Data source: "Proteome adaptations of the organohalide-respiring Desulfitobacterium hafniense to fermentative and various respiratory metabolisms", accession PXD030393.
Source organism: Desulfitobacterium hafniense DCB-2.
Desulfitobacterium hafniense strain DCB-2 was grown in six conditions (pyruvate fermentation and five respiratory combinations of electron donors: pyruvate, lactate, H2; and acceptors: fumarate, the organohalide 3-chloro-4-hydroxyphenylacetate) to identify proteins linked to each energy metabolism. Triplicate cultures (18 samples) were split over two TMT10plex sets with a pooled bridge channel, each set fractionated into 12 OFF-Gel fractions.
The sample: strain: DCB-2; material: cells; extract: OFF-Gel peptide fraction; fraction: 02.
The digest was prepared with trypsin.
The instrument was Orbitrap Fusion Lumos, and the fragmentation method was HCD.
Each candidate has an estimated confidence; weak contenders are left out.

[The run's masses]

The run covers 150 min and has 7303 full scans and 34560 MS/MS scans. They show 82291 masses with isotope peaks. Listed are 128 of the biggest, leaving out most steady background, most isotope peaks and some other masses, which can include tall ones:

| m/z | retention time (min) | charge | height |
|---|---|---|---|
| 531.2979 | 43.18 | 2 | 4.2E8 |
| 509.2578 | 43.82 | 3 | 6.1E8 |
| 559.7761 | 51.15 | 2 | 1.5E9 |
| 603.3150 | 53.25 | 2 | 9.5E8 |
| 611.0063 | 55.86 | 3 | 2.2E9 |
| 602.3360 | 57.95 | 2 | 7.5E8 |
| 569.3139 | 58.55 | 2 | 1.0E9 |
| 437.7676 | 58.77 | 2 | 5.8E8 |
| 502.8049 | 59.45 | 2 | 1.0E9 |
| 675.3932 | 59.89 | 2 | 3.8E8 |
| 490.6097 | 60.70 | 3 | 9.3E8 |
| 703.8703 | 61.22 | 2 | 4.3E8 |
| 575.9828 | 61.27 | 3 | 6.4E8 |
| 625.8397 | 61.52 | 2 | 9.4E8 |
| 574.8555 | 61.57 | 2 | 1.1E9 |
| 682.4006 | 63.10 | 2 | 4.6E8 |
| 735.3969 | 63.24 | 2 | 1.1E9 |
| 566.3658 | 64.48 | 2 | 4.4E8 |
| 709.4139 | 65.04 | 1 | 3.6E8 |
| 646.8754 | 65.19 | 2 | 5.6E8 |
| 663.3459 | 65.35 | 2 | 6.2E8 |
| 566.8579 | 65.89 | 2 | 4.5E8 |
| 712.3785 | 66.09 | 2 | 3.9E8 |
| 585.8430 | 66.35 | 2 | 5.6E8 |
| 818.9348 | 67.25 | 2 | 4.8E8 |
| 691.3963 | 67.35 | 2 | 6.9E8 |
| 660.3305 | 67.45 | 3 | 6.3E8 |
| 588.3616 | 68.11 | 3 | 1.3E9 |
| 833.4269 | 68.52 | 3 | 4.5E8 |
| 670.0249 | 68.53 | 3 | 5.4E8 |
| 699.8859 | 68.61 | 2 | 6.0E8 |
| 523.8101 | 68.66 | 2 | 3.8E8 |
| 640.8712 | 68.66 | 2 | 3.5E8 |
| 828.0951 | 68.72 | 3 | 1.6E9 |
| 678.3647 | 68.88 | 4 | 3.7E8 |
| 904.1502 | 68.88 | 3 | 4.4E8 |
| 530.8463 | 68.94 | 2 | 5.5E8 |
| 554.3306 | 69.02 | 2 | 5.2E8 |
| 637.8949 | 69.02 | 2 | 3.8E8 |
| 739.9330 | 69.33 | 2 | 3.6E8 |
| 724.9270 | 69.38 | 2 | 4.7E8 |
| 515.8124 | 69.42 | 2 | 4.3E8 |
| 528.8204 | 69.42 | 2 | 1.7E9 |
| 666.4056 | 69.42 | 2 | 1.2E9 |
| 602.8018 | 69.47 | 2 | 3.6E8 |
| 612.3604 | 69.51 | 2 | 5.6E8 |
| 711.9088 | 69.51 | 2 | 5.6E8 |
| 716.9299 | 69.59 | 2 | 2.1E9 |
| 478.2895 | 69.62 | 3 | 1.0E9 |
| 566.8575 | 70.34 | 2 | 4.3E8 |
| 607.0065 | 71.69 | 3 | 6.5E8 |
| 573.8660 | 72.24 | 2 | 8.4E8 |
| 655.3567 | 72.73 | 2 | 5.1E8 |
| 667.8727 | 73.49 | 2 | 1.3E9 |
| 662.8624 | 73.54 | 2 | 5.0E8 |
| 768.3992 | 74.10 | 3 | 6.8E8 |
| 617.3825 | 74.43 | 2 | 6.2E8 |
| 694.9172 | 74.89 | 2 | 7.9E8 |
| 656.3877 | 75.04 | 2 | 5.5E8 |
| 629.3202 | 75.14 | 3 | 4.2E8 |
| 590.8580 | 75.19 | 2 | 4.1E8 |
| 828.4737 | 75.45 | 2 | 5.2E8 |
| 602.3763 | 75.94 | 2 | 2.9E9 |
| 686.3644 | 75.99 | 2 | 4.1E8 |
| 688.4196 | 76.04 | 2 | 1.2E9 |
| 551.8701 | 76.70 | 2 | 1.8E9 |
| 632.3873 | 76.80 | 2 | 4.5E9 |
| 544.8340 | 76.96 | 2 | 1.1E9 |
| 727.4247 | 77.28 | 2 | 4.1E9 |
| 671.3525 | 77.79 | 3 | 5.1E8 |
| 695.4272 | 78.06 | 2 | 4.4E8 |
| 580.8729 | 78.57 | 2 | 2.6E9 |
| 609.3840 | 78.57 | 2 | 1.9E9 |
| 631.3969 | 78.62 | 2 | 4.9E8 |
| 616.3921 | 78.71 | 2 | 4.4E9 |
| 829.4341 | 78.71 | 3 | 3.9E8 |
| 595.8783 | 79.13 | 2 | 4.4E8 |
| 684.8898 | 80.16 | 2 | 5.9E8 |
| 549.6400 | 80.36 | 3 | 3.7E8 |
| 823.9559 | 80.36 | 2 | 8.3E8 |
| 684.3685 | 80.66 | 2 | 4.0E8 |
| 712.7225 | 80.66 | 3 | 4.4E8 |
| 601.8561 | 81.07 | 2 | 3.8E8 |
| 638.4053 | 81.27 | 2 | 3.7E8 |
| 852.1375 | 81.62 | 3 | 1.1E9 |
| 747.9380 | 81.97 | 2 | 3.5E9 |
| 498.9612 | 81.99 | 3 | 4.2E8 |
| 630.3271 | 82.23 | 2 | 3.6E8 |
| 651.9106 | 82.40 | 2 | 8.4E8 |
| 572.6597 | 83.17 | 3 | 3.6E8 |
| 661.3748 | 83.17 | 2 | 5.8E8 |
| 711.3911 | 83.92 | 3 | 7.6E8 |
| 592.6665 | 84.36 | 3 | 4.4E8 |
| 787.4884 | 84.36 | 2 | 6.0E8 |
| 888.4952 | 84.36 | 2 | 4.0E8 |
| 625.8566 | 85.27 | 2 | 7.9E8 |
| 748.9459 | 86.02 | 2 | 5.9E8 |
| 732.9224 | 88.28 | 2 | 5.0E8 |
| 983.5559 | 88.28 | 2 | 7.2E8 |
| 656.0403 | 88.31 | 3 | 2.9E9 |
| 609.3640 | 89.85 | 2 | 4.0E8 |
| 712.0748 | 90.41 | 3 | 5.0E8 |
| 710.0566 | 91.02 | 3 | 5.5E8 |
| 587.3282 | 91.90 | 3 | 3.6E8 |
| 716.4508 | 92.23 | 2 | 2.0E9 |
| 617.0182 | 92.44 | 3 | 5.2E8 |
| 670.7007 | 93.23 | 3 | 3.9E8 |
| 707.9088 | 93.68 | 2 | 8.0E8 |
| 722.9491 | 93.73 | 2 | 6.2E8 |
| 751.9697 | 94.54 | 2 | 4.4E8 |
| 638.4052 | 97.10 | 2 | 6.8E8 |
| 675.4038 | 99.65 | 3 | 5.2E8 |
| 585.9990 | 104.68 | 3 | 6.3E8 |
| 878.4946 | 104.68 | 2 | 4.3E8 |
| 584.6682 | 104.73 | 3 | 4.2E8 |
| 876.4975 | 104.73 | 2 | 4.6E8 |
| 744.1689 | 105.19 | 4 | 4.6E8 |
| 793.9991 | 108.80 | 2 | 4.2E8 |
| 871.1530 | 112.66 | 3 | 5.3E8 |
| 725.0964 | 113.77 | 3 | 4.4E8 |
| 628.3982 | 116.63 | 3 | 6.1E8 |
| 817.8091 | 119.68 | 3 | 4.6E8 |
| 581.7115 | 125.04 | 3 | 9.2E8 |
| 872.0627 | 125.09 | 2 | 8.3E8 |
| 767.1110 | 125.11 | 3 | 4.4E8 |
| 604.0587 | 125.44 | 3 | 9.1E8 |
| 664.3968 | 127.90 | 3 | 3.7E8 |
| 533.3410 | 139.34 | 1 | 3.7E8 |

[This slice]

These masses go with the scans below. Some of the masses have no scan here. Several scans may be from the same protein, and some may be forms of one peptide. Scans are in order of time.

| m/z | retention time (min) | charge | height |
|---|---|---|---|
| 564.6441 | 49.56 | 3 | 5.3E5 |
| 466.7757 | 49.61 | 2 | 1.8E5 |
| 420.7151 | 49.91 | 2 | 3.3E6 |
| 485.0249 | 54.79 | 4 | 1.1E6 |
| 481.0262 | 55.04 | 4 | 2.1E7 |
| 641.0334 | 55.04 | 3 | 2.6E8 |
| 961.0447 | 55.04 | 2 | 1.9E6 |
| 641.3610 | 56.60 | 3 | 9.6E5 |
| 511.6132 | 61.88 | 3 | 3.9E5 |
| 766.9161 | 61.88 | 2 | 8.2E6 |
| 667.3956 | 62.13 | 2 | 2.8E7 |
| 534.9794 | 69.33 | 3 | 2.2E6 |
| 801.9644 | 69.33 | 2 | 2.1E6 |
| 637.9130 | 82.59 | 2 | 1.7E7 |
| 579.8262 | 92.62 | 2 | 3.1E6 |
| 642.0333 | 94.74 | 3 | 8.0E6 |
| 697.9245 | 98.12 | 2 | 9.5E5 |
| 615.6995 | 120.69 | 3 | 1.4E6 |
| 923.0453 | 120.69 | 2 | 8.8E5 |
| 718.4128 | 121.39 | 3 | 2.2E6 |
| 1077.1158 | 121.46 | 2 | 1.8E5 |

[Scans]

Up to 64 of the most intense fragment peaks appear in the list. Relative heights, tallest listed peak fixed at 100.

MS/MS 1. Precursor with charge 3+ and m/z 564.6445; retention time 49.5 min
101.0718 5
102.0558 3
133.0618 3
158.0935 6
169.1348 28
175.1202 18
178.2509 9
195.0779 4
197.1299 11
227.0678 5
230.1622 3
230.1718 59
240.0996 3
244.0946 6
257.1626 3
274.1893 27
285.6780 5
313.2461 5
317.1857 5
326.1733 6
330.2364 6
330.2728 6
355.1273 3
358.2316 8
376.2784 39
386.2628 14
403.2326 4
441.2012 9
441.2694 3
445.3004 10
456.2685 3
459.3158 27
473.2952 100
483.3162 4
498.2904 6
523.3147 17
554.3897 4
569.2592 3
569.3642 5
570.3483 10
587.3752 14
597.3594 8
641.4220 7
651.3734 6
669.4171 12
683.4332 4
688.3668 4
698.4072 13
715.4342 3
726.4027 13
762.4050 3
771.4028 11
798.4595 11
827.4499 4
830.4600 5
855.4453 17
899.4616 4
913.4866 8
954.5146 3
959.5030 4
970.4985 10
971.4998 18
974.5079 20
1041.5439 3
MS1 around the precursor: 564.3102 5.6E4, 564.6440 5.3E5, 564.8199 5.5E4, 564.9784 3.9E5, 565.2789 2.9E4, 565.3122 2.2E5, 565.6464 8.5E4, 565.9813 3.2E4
Matched peaks: 376.28 = y1, 523.31 = y2, 651.37 = y3, 473.30 = b2, 570.35 = b3, 285.68 = b3^2, 669.42 = b4, 798.46 = b5, 913.49 = b6, 1041.54 = b7, 459.32 = y2-CH4SO, 587.38 = y3-CH4SO, 715.43 = y4-CH4SO, 762.41 = y4-NH3, 830.46 = y5-CH4SO, 959.50 = y6-CH4SO, 456.27 = b2-NH3, 445.30 = a2, 641.42 = a4, 326.17 = int(PVE), 441.20 = int(PVED), 554.39 = int(K[+229.1629]PV), 569.26 = int(PVEDQ), 683.43 = int(K[+229.1629]PVE), 101.07 = immonium Q, 102.06 = immonium E, 230.17 = tag ion
Proposed peptide: DK[+229.1629]PVEDQQM[+15.9949]K[+229.1629]
Reliability: 0.99

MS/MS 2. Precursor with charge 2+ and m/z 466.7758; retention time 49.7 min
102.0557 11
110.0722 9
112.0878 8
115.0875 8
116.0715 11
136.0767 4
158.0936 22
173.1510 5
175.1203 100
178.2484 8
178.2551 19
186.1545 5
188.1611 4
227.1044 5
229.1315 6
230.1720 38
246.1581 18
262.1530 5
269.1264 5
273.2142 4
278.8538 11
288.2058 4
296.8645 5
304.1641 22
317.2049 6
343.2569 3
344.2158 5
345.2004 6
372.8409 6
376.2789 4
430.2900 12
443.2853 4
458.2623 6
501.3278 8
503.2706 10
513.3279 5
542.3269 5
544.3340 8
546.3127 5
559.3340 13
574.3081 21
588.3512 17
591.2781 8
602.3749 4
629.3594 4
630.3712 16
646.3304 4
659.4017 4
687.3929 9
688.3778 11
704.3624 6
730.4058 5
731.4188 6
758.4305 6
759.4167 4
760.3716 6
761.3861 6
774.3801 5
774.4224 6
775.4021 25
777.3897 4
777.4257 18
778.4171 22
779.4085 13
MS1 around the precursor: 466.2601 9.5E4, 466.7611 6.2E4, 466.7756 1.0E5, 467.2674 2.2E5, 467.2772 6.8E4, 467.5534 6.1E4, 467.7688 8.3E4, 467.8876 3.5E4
Matched peaks: no assignments
Proposed peptide: unidentified

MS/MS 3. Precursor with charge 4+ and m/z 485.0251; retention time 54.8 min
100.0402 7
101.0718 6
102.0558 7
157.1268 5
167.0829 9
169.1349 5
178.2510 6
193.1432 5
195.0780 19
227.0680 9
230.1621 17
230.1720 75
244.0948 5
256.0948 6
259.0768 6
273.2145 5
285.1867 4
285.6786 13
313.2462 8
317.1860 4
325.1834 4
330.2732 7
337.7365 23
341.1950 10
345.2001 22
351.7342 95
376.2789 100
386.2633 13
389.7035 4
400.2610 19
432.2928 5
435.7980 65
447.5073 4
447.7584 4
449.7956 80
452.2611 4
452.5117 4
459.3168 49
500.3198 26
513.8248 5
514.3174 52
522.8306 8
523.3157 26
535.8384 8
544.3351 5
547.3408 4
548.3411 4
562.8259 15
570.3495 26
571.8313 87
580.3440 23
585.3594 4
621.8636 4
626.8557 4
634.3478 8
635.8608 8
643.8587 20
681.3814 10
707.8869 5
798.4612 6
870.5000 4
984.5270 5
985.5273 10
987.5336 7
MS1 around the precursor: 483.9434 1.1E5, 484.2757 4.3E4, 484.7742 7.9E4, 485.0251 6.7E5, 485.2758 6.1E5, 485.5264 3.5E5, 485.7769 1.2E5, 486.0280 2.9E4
Matched peaks: no assignments
Proposed peptide: unknown

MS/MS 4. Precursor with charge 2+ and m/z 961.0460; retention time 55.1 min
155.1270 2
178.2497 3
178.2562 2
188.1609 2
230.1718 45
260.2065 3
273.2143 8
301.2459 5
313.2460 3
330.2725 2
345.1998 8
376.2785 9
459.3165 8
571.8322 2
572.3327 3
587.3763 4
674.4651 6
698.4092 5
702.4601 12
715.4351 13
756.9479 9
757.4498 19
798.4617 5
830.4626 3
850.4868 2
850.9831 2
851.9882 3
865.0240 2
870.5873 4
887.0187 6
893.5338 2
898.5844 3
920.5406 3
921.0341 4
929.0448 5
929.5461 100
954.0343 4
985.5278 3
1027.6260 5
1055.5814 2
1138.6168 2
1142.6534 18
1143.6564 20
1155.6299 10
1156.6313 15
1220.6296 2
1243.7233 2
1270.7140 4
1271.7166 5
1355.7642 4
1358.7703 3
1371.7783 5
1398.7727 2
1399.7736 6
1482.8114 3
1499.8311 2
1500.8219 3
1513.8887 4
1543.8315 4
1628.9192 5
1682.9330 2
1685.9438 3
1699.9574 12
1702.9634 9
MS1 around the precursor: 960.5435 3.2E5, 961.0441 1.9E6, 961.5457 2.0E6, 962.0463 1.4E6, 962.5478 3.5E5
Relative to scan 1, the neutral mass is about 229.17 Da heavier. The peaks in common include that scan's y1. Shifted by that mass: that scan's b2 to 702.46, b4 to 898.58, b5 to 1027.63, b6 to 1142.65, b7 to 1270.71.
Matched peaks: 376.28 = y1, 345.20 = b1, 702.46 = b2, 898.58 = b4, 1027.63 = b5, 1142.65 = b6, 571.83 = b6^2, 1270.71 = b7, 1398.77 = b8, 459.32 = y2-CH4SO, 587.38 = y3-CH4SO, 715.44 = y4-CH4SO, 830.46 = y5-CH4SO, 1155.63 = y8-CH4SO, 674.47 = a2, 870.59 = a4, 929.04 = prec-CH4SO^2, 230.17 = tag ion, 1143.66 = b6 isotope, 1271.72 = b7 isotope
Proposed peptide: [+229.1629]-DK[+229.1629]PVEDQQM[+15.9949]K[+229.1629]
Reliability: 0.90

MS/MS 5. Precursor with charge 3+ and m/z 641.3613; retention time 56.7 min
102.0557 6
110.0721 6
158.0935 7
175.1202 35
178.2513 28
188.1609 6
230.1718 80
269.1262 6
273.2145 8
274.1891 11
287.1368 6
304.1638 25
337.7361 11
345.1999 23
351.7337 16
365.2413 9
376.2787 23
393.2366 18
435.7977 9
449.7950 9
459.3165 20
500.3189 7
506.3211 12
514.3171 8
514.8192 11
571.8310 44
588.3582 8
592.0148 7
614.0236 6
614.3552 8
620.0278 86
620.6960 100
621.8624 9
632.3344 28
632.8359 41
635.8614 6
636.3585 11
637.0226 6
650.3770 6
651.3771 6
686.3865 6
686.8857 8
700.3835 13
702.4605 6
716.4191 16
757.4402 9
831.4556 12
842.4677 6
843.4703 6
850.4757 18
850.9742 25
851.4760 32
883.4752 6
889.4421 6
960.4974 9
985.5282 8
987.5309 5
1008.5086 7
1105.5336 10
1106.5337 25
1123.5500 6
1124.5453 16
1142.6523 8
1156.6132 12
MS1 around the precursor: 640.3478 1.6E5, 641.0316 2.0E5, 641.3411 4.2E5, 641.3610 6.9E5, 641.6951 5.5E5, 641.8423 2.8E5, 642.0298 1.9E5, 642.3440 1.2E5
Compared with scan 4, the neutral mass is about 0.98 Da heavier. Shared peaks include that scan's b1, b2, b6, b6^2 and y1.
Matched peaks: 376.28 = y1, 651.38 = y3, 1123.55 = y7, 345.20 = b1, 702.46 = b2, 351.73 = b2^2, 449.80 = b4^2, 514.32 = b5^2, 1142.65 = b6, 571.83 = b6^2, 636.36 = b7^2, 700.38 = b8^2, 459.32 = y2-CH4SO, 716.42 = y4-CH4SO, 960.50 = y6-CH4SO, 1106.53 = y7-NH3, 1156.61 = y8-CH4SO, 620.03 = prec-CH4SO^3, 102.06 = immonium E, 230.17 = tag ion
Proposed peptide: [+229.1629]-DK[+229.1629]PVEDQ[+0.9840]QM[+15.9949]K[+229.1629]
Reliability: 0.85
Other possibilities: [+229.1629]-DK[+229.1629]PVEDQQ[+0.9840]M[+15.9949]K[+229.1629] (0.15)
The doubt is over which residue is modified.

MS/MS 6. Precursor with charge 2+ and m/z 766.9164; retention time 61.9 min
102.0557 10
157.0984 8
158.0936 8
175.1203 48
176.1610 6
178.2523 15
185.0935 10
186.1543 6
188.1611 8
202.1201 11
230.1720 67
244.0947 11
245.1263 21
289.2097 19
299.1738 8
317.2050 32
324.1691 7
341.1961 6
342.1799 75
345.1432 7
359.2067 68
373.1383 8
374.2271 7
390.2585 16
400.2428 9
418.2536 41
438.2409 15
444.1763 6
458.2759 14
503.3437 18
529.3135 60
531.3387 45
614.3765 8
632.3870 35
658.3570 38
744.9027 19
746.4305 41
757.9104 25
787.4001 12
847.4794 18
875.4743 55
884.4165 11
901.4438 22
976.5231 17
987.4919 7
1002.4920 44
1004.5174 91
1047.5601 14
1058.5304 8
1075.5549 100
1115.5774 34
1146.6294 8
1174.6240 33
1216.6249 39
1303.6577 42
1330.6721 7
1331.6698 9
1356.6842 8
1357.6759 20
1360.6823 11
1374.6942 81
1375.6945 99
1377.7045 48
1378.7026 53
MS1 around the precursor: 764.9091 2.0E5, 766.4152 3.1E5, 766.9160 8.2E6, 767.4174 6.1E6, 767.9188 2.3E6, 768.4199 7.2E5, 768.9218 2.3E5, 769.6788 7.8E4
Matched peaks: 175.12 = y1, 359.21 = y3, 458.28 = y4, 529.31 = y5, 658.36 = y6, 787.40 = y7, 901.44 = y8, 1002.49 = y9, 1115.58 = y10, 1216.62 = y11, 317.21 = b1, 418.25 = b2, 531.34 = b3, 632.39 = b4, 746.43 = b5, 875.47 = b6, 1004.52 = b7, 1075.55 = b8, 1174.62 = b9, 158.09 = y1-NH3, 245.13 = y2-NH3, 341.20 = y3-H2O, 342.18 = y3-NH3, 884.42 = y8-NH3, 400.24 = b2-H2O, 614.38 = b4-H2O, 987.49 = b7-NH3, 1058.53 = b8-NH3, 289.21 = a1, 390.26 = a2, 503.34 = a3, 847.48 = a6, 976.52 = a7, 1047.56 = a8, 1146.63 = a9, 757.91 = prec-H2O^2, 157.10 = int(PS-CO), 185.09 = int(PS), 244.09 = int(NE), 345.14 = int(TNE), 373.14 = int(NEE), 444.18 = int(NEEA), 102.06 = immonium E, 230.17 = tag ion
Proposed peptide: [+229.1629]-STLTNEEAVPSR
Reliability: 0.99

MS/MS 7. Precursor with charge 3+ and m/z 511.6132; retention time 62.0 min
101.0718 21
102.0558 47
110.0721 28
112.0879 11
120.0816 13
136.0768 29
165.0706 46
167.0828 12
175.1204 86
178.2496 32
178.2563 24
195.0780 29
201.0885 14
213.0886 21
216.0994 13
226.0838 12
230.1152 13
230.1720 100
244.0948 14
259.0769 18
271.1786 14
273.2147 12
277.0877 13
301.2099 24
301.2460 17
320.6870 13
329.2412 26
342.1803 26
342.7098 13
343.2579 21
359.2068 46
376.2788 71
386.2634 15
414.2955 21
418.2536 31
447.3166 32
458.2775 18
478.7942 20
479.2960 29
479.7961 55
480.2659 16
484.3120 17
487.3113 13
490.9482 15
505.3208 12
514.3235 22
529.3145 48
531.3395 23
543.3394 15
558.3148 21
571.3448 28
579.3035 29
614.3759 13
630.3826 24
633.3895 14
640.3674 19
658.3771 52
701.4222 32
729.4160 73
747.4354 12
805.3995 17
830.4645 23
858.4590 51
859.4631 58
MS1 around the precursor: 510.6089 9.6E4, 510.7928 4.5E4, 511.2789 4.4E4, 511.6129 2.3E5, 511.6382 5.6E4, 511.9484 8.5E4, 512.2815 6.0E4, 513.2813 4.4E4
Same neutral mass as scan 6, in a different charge state and at about the same time. Recurring here: that scan's b2, b3, y1, y3, y4 and y5.
Matched peaks: 175.12 = y1, 359.21 = y3, 458.28 = y4, 529.31 = y5, 418.25 = b2, 531.34 = b3, 342.18 = y3-NH3, 614.38 = b4-H2O, 102.06 = immonium E, 112.09 = immonium R-NH3, 230.17 = tag ion
Proposed peptide: [+229.1629]-STLTNEEAVPSR
Reliability: 0.99

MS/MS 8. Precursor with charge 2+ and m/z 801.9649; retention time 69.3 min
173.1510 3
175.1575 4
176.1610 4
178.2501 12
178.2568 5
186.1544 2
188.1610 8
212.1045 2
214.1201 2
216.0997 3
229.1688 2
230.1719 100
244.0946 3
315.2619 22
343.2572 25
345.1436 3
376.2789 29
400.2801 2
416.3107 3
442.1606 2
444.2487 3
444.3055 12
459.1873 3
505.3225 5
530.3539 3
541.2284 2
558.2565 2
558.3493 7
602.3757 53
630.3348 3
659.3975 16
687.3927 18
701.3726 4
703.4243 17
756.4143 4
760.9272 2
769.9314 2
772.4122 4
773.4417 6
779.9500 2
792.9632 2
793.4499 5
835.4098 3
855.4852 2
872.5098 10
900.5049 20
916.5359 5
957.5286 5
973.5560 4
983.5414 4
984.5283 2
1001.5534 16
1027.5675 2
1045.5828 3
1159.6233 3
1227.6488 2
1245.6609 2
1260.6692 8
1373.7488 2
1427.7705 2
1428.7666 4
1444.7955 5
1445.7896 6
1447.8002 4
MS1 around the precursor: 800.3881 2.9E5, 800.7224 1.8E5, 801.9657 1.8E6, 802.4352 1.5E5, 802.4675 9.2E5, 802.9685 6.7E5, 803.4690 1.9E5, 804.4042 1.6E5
Matched peaks: 376.28 = y1, 505.32 = y2, 602.38 = y3, 703.42 = y4, 916.54 = y6, 1045.58 = y7, 1159.62 = y8, 1260.67 = y9, 343.26 = b1, 444.31 = b2, 558.35 = b3, 687.39 = b4, 900.50 = b6, 1001.55 = b7, 1227.65 = b9, 1027.57 = y7-H2O, 983.54 = b7-H2O, 984.53 = b7-NH3, 315.26 = a1, 416.31 = a2, 530.35 = a3, 659.40 = a4, 872.51 = a6, 973.56 = a7, 792.96 = prec-H2O^2, 793.45 = prec-NH3^2, 214.12 = int(NV), 216.10 = int(TN), 244.09 = int(NE), 345.14 = int(TNE), 459.19 = int(TNEN), 230.17 = tag ion
Proposed peptide: [+229.1629]-ITNENVTPEK[+229.1629]
Reliability: 0.99

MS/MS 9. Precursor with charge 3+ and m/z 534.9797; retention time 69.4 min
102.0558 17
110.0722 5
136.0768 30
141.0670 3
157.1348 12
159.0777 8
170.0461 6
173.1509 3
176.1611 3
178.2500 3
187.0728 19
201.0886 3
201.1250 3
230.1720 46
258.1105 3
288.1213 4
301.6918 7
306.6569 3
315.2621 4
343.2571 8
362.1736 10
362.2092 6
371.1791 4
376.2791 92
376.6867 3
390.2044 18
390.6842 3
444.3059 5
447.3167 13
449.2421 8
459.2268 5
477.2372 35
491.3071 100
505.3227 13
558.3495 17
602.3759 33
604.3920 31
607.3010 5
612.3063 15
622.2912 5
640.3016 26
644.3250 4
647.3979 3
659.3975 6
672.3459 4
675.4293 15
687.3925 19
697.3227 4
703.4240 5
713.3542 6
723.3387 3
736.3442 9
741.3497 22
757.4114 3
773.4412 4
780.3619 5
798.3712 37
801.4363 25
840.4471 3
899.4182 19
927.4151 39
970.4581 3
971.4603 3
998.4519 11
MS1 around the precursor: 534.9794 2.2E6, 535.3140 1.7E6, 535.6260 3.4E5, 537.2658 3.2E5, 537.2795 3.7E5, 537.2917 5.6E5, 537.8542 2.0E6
The same neutral mass as scan 8, at another charge and at about the same time. The peaks in common include that scan's b1, b2, b3, b4, y1, y2, y3 and y4.
Matched peaks: 376.28 = y1, 505.32 = y2, 602.38 = y3, 301.69 = y3^2, 703.42 = y4, 343.26 = b1, 444.31 = b2, 558.35 = b3, 687.39 = b4, 801.44 = b5, 315.26 = a1, 659.40 = a4, 773.44 = a5, 102.06 = immonium E, 230.17 = tag ion
Proposed peptide: [+229.1629]-ITNENVTPEK[+229.1629]
Reliability: 0.99

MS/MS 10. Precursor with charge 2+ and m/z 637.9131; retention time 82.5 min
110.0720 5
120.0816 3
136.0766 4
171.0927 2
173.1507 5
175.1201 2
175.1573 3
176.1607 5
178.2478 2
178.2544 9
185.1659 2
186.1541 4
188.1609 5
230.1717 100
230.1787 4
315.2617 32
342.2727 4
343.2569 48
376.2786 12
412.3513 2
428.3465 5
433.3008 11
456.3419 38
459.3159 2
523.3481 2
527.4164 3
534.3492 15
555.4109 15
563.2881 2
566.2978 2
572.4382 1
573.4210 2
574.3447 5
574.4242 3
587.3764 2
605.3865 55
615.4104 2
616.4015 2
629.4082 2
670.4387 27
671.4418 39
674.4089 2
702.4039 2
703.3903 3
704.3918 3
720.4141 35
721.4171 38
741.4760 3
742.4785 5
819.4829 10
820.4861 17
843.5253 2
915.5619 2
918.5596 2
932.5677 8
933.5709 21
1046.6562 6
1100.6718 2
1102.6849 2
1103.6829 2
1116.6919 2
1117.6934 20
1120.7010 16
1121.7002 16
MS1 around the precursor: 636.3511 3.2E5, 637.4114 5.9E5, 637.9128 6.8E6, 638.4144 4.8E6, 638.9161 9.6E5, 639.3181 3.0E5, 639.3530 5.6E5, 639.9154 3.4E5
Matched peaks: no assignments
Proposed peptide: no reliable match

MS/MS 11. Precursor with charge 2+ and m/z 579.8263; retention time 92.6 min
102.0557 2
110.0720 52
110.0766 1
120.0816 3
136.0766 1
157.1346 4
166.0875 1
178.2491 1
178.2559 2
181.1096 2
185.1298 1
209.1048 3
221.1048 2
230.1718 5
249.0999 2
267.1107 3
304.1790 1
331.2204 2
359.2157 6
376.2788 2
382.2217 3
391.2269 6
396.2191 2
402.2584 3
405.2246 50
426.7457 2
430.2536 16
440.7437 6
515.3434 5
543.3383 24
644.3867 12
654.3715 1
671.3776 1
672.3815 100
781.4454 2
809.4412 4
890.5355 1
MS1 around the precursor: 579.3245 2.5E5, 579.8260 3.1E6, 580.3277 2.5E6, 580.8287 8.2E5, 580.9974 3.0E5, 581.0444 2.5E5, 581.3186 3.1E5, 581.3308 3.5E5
Matched peaks: 166.09 = y1, 359.22 = b1, 430.25 = b2, 543.34 = b3, 672.38 = b4, 809.44 = b5, 405.22 = b5^2, 440.74 = b6^2, 654.37 = b4-H2O, 396.22 = b5-H2O^2, 331.22 = a1, 402.26 = a2, 515.34 = a3, 644.39 = a4, 781.45 = a5, 157.13 = int(AL-CO), 181.11 = int(HA-CO), 185.13 = int(AL), 209.10 = int(HA), 249.10 = int(EH-H2O), 267.11 = int(EH), 102.06 = immonium E, 110.07 = immonium H, 120.08 = immonium F, 230.17 = tag ion
Proposed peptide: [+229.1629]-EALEHALF
Reliability: 0.99

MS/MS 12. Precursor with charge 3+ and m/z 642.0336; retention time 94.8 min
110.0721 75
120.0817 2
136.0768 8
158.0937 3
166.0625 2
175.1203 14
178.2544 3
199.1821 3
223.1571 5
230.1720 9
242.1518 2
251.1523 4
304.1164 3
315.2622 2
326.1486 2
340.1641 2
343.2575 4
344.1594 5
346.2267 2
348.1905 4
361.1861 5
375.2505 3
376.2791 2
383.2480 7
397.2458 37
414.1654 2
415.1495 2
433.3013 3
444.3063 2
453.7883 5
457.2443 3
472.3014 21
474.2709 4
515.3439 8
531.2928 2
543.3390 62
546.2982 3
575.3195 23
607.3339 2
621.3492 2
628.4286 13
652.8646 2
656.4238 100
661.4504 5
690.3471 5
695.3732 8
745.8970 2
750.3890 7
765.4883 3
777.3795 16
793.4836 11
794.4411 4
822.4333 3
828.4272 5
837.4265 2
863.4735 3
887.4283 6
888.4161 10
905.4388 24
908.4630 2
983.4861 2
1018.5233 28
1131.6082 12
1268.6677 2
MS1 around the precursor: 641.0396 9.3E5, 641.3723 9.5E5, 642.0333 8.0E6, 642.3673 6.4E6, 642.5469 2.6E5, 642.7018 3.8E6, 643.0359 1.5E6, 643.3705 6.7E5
Matched peaks: 175.12 = y1, 361.19 = y3, 474.27 = y4, 575.32 = y5, 690.35 = y6, 777.38 = y7, 905.44 = y8, 1018.52 = y9, 1131.61 = y10, 1268.67 = y11, 343.26 = b1, 472.30 = b2, 543.34 = b3, 656.42 = b4, 793.48 = b5, 397.25 = b5^2, 453.79 = b6^2, 158.09 = y1-NH3, 344.16 = y3-NH3, 457.24 = y4-NH3, 887.43 = y8-H2O, 888.42 = y8-NH3, 315.26 = a1, 444.31 = a2, 515.34 = a3, 628.43 = a4, 765.49 = a5, 223.16 = int(IH-CO), 242.15 = int(IQ), 251.15 = int(IH), 304.12 = int(SDT), 110.07 = immonium H, 230.17 = tag ion
Proposed peptide: [+229.1629]-LEAIHLIQSDTIGER
Reliability: 0.99

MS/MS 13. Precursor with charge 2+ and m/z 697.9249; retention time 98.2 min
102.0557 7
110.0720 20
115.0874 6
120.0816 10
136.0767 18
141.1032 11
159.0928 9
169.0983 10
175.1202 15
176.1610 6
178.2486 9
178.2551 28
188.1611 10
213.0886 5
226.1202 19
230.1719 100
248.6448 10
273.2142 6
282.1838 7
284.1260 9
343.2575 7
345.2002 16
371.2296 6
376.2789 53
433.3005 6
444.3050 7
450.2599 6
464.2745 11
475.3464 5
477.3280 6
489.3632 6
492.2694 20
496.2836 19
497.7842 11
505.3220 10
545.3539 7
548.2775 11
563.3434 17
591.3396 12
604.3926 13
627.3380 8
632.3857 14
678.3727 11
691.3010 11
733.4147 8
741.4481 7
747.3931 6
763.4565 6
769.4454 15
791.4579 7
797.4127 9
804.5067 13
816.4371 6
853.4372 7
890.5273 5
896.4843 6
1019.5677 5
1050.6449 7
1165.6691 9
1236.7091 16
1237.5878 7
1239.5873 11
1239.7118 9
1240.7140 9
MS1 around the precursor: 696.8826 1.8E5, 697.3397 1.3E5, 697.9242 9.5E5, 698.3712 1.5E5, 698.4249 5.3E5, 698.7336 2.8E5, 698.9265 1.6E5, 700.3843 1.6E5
Matched peaks: 376.28 = y1, 505.32 = y2, 604.39 = y3, 804.51 = y5, 1050.64 = y7, 345.20 = b1, 492.27 = b2, 591.34 = b3, 678.37 = b4, 791.46 = b5, 890.53 = b6, 1019.57 = b7, 464.27 = a2, 563.34 = a3, 763.46 = a5, 102.06 = immonium E, 120.08 = immonium F, 230.17 = tag ion
Proposed peptide: [+229.1629]-N[+0.9840]FVSLVEK[+229.1629]
Reliability: 0.99

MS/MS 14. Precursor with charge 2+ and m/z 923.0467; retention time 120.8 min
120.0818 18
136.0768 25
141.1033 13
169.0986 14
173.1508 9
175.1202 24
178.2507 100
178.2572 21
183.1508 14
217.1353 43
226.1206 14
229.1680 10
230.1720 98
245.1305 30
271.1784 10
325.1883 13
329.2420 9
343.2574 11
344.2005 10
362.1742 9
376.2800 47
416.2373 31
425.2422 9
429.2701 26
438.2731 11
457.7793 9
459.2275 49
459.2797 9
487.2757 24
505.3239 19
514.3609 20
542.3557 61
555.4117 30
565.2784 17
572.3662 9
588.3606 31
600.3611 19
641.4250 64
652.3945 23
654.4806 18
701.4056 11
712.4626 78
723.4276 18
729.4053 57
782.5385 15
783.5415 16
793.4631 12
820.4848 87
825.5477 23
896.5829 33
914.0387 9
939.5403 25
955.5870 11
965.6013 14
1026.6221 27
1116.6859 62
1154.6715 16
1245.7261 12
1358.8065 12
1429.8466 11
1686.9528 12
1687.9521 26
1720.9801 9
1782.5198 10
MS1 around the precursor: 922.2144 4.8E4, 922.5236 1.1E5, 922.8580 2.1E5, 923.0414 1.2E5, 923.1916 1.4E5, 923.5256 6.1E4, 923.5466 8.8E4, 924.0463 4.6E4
Matched peaks: 175.12 = y1, 793.46 = y7, 1116.69 = y10, 1245.73 = y11, 1358.81 = y12, 1429.85 = y13, 416.24 = b2, 487.28 = b3, 600.36 = b4, 729.41 = b5, 939.54 = b7, 271.18 = y2-NH3, 459.28 = a3, 572.37 = a4, 701.41 = a5, 914.04 = prec-H2O^2, 136.08 = immonium Y, 230.17 = tag ion
Proposed peptide: [+229.1629]-GEALEPLIGYATLLR
Reliability: 0.99

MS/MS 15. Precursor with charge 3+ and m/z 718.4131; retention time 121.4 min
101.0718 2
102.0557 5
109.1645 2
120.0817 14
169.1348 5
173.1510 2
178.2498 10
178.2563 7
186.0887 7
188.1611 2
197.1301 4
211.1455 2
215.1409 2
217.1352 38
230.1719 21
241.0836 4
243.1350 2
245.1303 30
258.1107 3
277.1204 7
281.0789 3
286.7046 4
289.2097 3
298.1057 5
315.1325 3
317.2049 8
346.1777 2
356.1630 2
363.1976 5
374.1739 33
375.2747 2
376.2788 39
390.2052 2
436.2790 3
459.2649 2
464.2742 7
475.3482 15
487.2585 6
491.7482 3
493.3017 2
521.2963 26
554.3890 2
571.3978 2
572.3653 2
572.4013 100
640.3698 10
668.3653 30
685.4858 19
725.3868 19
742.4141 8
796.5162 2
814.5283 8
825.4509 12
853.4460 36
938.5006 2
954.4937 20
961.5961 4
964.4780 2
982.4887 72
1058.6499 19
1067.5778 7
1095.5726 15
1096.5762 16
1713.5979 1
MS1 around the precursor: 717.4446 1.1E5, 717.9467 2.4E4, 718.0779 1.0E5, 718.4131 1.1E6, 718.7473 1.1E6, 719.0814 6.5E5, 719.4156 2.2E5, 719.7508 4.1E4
Matched peaks: 376.28 = y1, 475.35 = y2, 572.40 = y3, 286.70 = y3^2, 685.49 = y4, 814.53 = y5, 961.60 = y6, 1058.65 = y7, 317.20 = b1, 464.27 = b2, 521.30 = b3, 668.37 = b4, 725.39 = b5, 853.45 = b6, 982.49 = b7, 1095.57 = b8, 554.39 = y3-H2O, 796.52 = y5-H2O, 964.48 = b7-H2O, 289.21 = a1, 436.28 = a2, 493.30 = a3, 640.37 = a4, 825.45 = a6, 954.49 = a7, 1067.58 = a8, 169.13 = int(PV-CO), 186.09 = int(GQ), 197.13 = int(PV), 211.15 = int(IP), 215.14 = int(EI-CO), 217.14 = int(PF-CO), 243.14 = int(EI), 245.13 = int(PF), 258.11 = int(QE), 277.12 = int(FE), 315.13 = int(GQE), 356.16 = int(PFE-H2O), 374.17 = int(PFE), 390.21 = int(FEL), 487.26 = int(EIPF), 101.07 = immonium Q, 102.06 = immonium E, 120.08 = immonium F, 230.17 = tag ion, 1096.58 = b8 isotope
Proposed peptide: [+229.1629]-SFGFGQEIPFELPVK[+229.1629]
Reliability: 0.99

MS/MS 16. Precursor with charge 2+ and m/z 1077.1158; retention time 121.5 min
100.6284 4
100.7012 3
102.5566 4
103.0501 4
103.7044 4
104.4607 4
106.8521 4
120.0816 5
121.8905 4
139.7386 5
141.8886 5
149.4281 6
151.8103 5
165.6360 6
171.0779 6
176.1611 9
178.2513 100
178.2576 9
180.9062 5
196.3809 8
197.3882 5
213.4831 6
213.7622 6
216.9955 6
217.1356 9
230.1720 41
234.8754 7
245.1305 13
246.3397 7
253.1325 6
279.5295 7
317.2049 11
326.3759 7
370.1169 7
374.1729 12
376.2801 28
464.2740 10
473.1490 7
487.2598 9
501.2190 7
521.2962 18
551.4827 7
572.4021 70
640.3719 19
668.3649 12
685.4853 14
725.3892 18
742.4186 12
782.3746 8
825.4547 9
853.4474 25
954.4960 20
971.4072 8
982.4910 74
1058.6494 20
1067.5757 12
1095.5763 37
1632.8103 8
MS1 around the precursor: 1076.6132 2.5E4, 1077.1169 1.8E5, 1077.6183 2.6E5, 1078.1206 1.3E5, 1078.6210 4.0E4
The same neutral mass as scan 15, in a different charge state and at about the same time. Recurring here: scan 15's b5, b6, b7, b8, y1, y3, y4 and y7.
Matched peaks: 376.28 = y1, 572.40 = y3, 685.49 = y4, 1058.65 = y7, 317.20 = b1, 464.27 = b2, 521.30 = b3, 668.36 = b4, 725.39 = b5, 853.45 = b6, 982.49 = b7, 1095.58 = b8, 640.37 = a4, 825.45 = a6, 954.50 = a7, 1067.58 = a8, 217.14 = int(PF-CO), 245.13 = int(PF), 374.17 = int(PFE), 487.26 = int(EIPF), 120.08 = immonium F, 230.17 = tag ion
Proposed peptide: [+229.1629]-SFGFGQEIPFELPVK[+229.1629]
Reliability: 0.99

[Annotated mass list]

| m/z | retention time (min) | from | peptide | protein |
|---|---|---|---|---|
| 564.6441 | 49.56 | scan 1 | DK[+229.1629]PVEDQQM[+15.9949]K[+229.1629] | Peptidyl-prolyl cis-trans isomerase (B8FYU7) |
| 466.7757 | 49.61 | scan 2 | not assigned | - |
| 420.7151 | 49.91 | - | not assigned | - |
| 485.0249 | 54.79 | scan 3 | not assigned | - |
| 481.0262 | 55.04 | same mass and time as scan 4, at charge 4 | [+229.1629]-DK[+229.1629]PVEDQQM[+15.9949]K[+229.1629] | Peptidyl-prolyl cis-trans isomerase (B8FYU7) |
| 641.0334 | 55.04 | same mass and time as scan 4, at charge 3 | [+229.1629]-DK[+229.1629]PVEDQQM[+15.9949]K[+229.1629] | Peptidyl-prolyl cis-trans isomerase (B8FYU7) |
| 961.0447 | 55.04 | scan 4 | [+229.1629]-DK[+229.1629]PVEDQQM[+15.9949]K[+229.1629] | Peptidyl-prolyl cis-trans isomerase (B8FYU7) |
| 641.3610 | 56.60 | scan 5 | [+229.1629]-DK[+229.1629]PVEDQ[+0.9840]QM[+15.9949]K[+229.1629] (site uncertain) | Peptidyl-prolyl cis-trans isomerase (B8FYU7) |
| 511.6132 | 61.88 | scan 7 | [+229.1629]-STLTNEEAVPSR | Peptidoglycan glycosyltransferase (B8FS73) |
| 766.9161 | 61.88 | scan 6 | [+229.1629]-STLTNEEAVPSR | Peptidoglycan glycosyltransferase (B8FS73) |
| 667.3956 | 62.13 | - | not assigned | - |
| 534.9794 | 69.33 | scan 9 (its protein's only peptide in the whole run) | [+229.1629]-ITNENVTPEK[+229.1629] | Tautomerase (B8FPG1) (rests on one peptide) |
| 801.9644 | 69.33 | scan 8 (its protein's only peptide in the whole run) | [+229.1629]-ITNENVTPEK[+229.1629] | Tautomerase (B8FPG1) (rests on one peptide) |
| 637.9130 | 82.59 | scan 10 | not assigned | - |
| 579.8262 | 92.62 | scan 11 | [+229.1629]-EALEHALF | endopeptidase La (B8G0I8) |
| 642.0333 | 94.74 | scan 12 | [+229.1629]-LEAIHLIQSDTIGER | endopeptidase La (B8G0I8) |
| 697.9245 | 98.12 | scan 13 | [+229.1629]-N[+0.9840]FVSLVEK[+229.1629] | Peptidyl-prolyl cis-trans isomerase (B8FYU7) |
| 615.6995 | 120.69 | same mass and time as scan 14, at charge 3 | [+229.1629]-GEALEPLIGYATLLR | Peptidoglycan glycosyltransferase (B8FS73) |
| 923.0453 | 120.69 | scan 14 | [+229.1629]-GEALEPLIGYATLLR | Peptidoglycan glycosyltransferase (B8FS73) |
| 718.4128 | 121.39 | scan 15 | [+229.1629]-SFGFGQEIPFELPVK[+229.1629] | Peptidoglycan glycosyltransferase (B8FS73) |
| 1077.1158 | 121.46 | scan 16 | [+229.1629]-SFGFGQEIPFELPVK[+229.1629] | Peptidoglycan glycosyltransferase (B8FS73) |

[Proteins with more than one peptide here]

- Scans 1, 4, 5 and 13: 2 peptides of Peptidyl-prolyl cis-trans isomerase (Dhaf_2997, B8FYU7). These scans cover residues 38-45 and 153-162 of its 169 residues.
- Scans 6, 7, 14, 15 and 16: 3 peptides of Peptidoglycan glycosyltransferase (Dhaf_3845, B8FS73). These scans cover residues 80-94, 283-297 and 299-310 of its 472 residues.
- Scans 11 and 12: 2 peptides of endopeptidase La (Dhaf_4930, B8G0I8). These scans cover residues 71-85 and 645-652 of its 652 residues.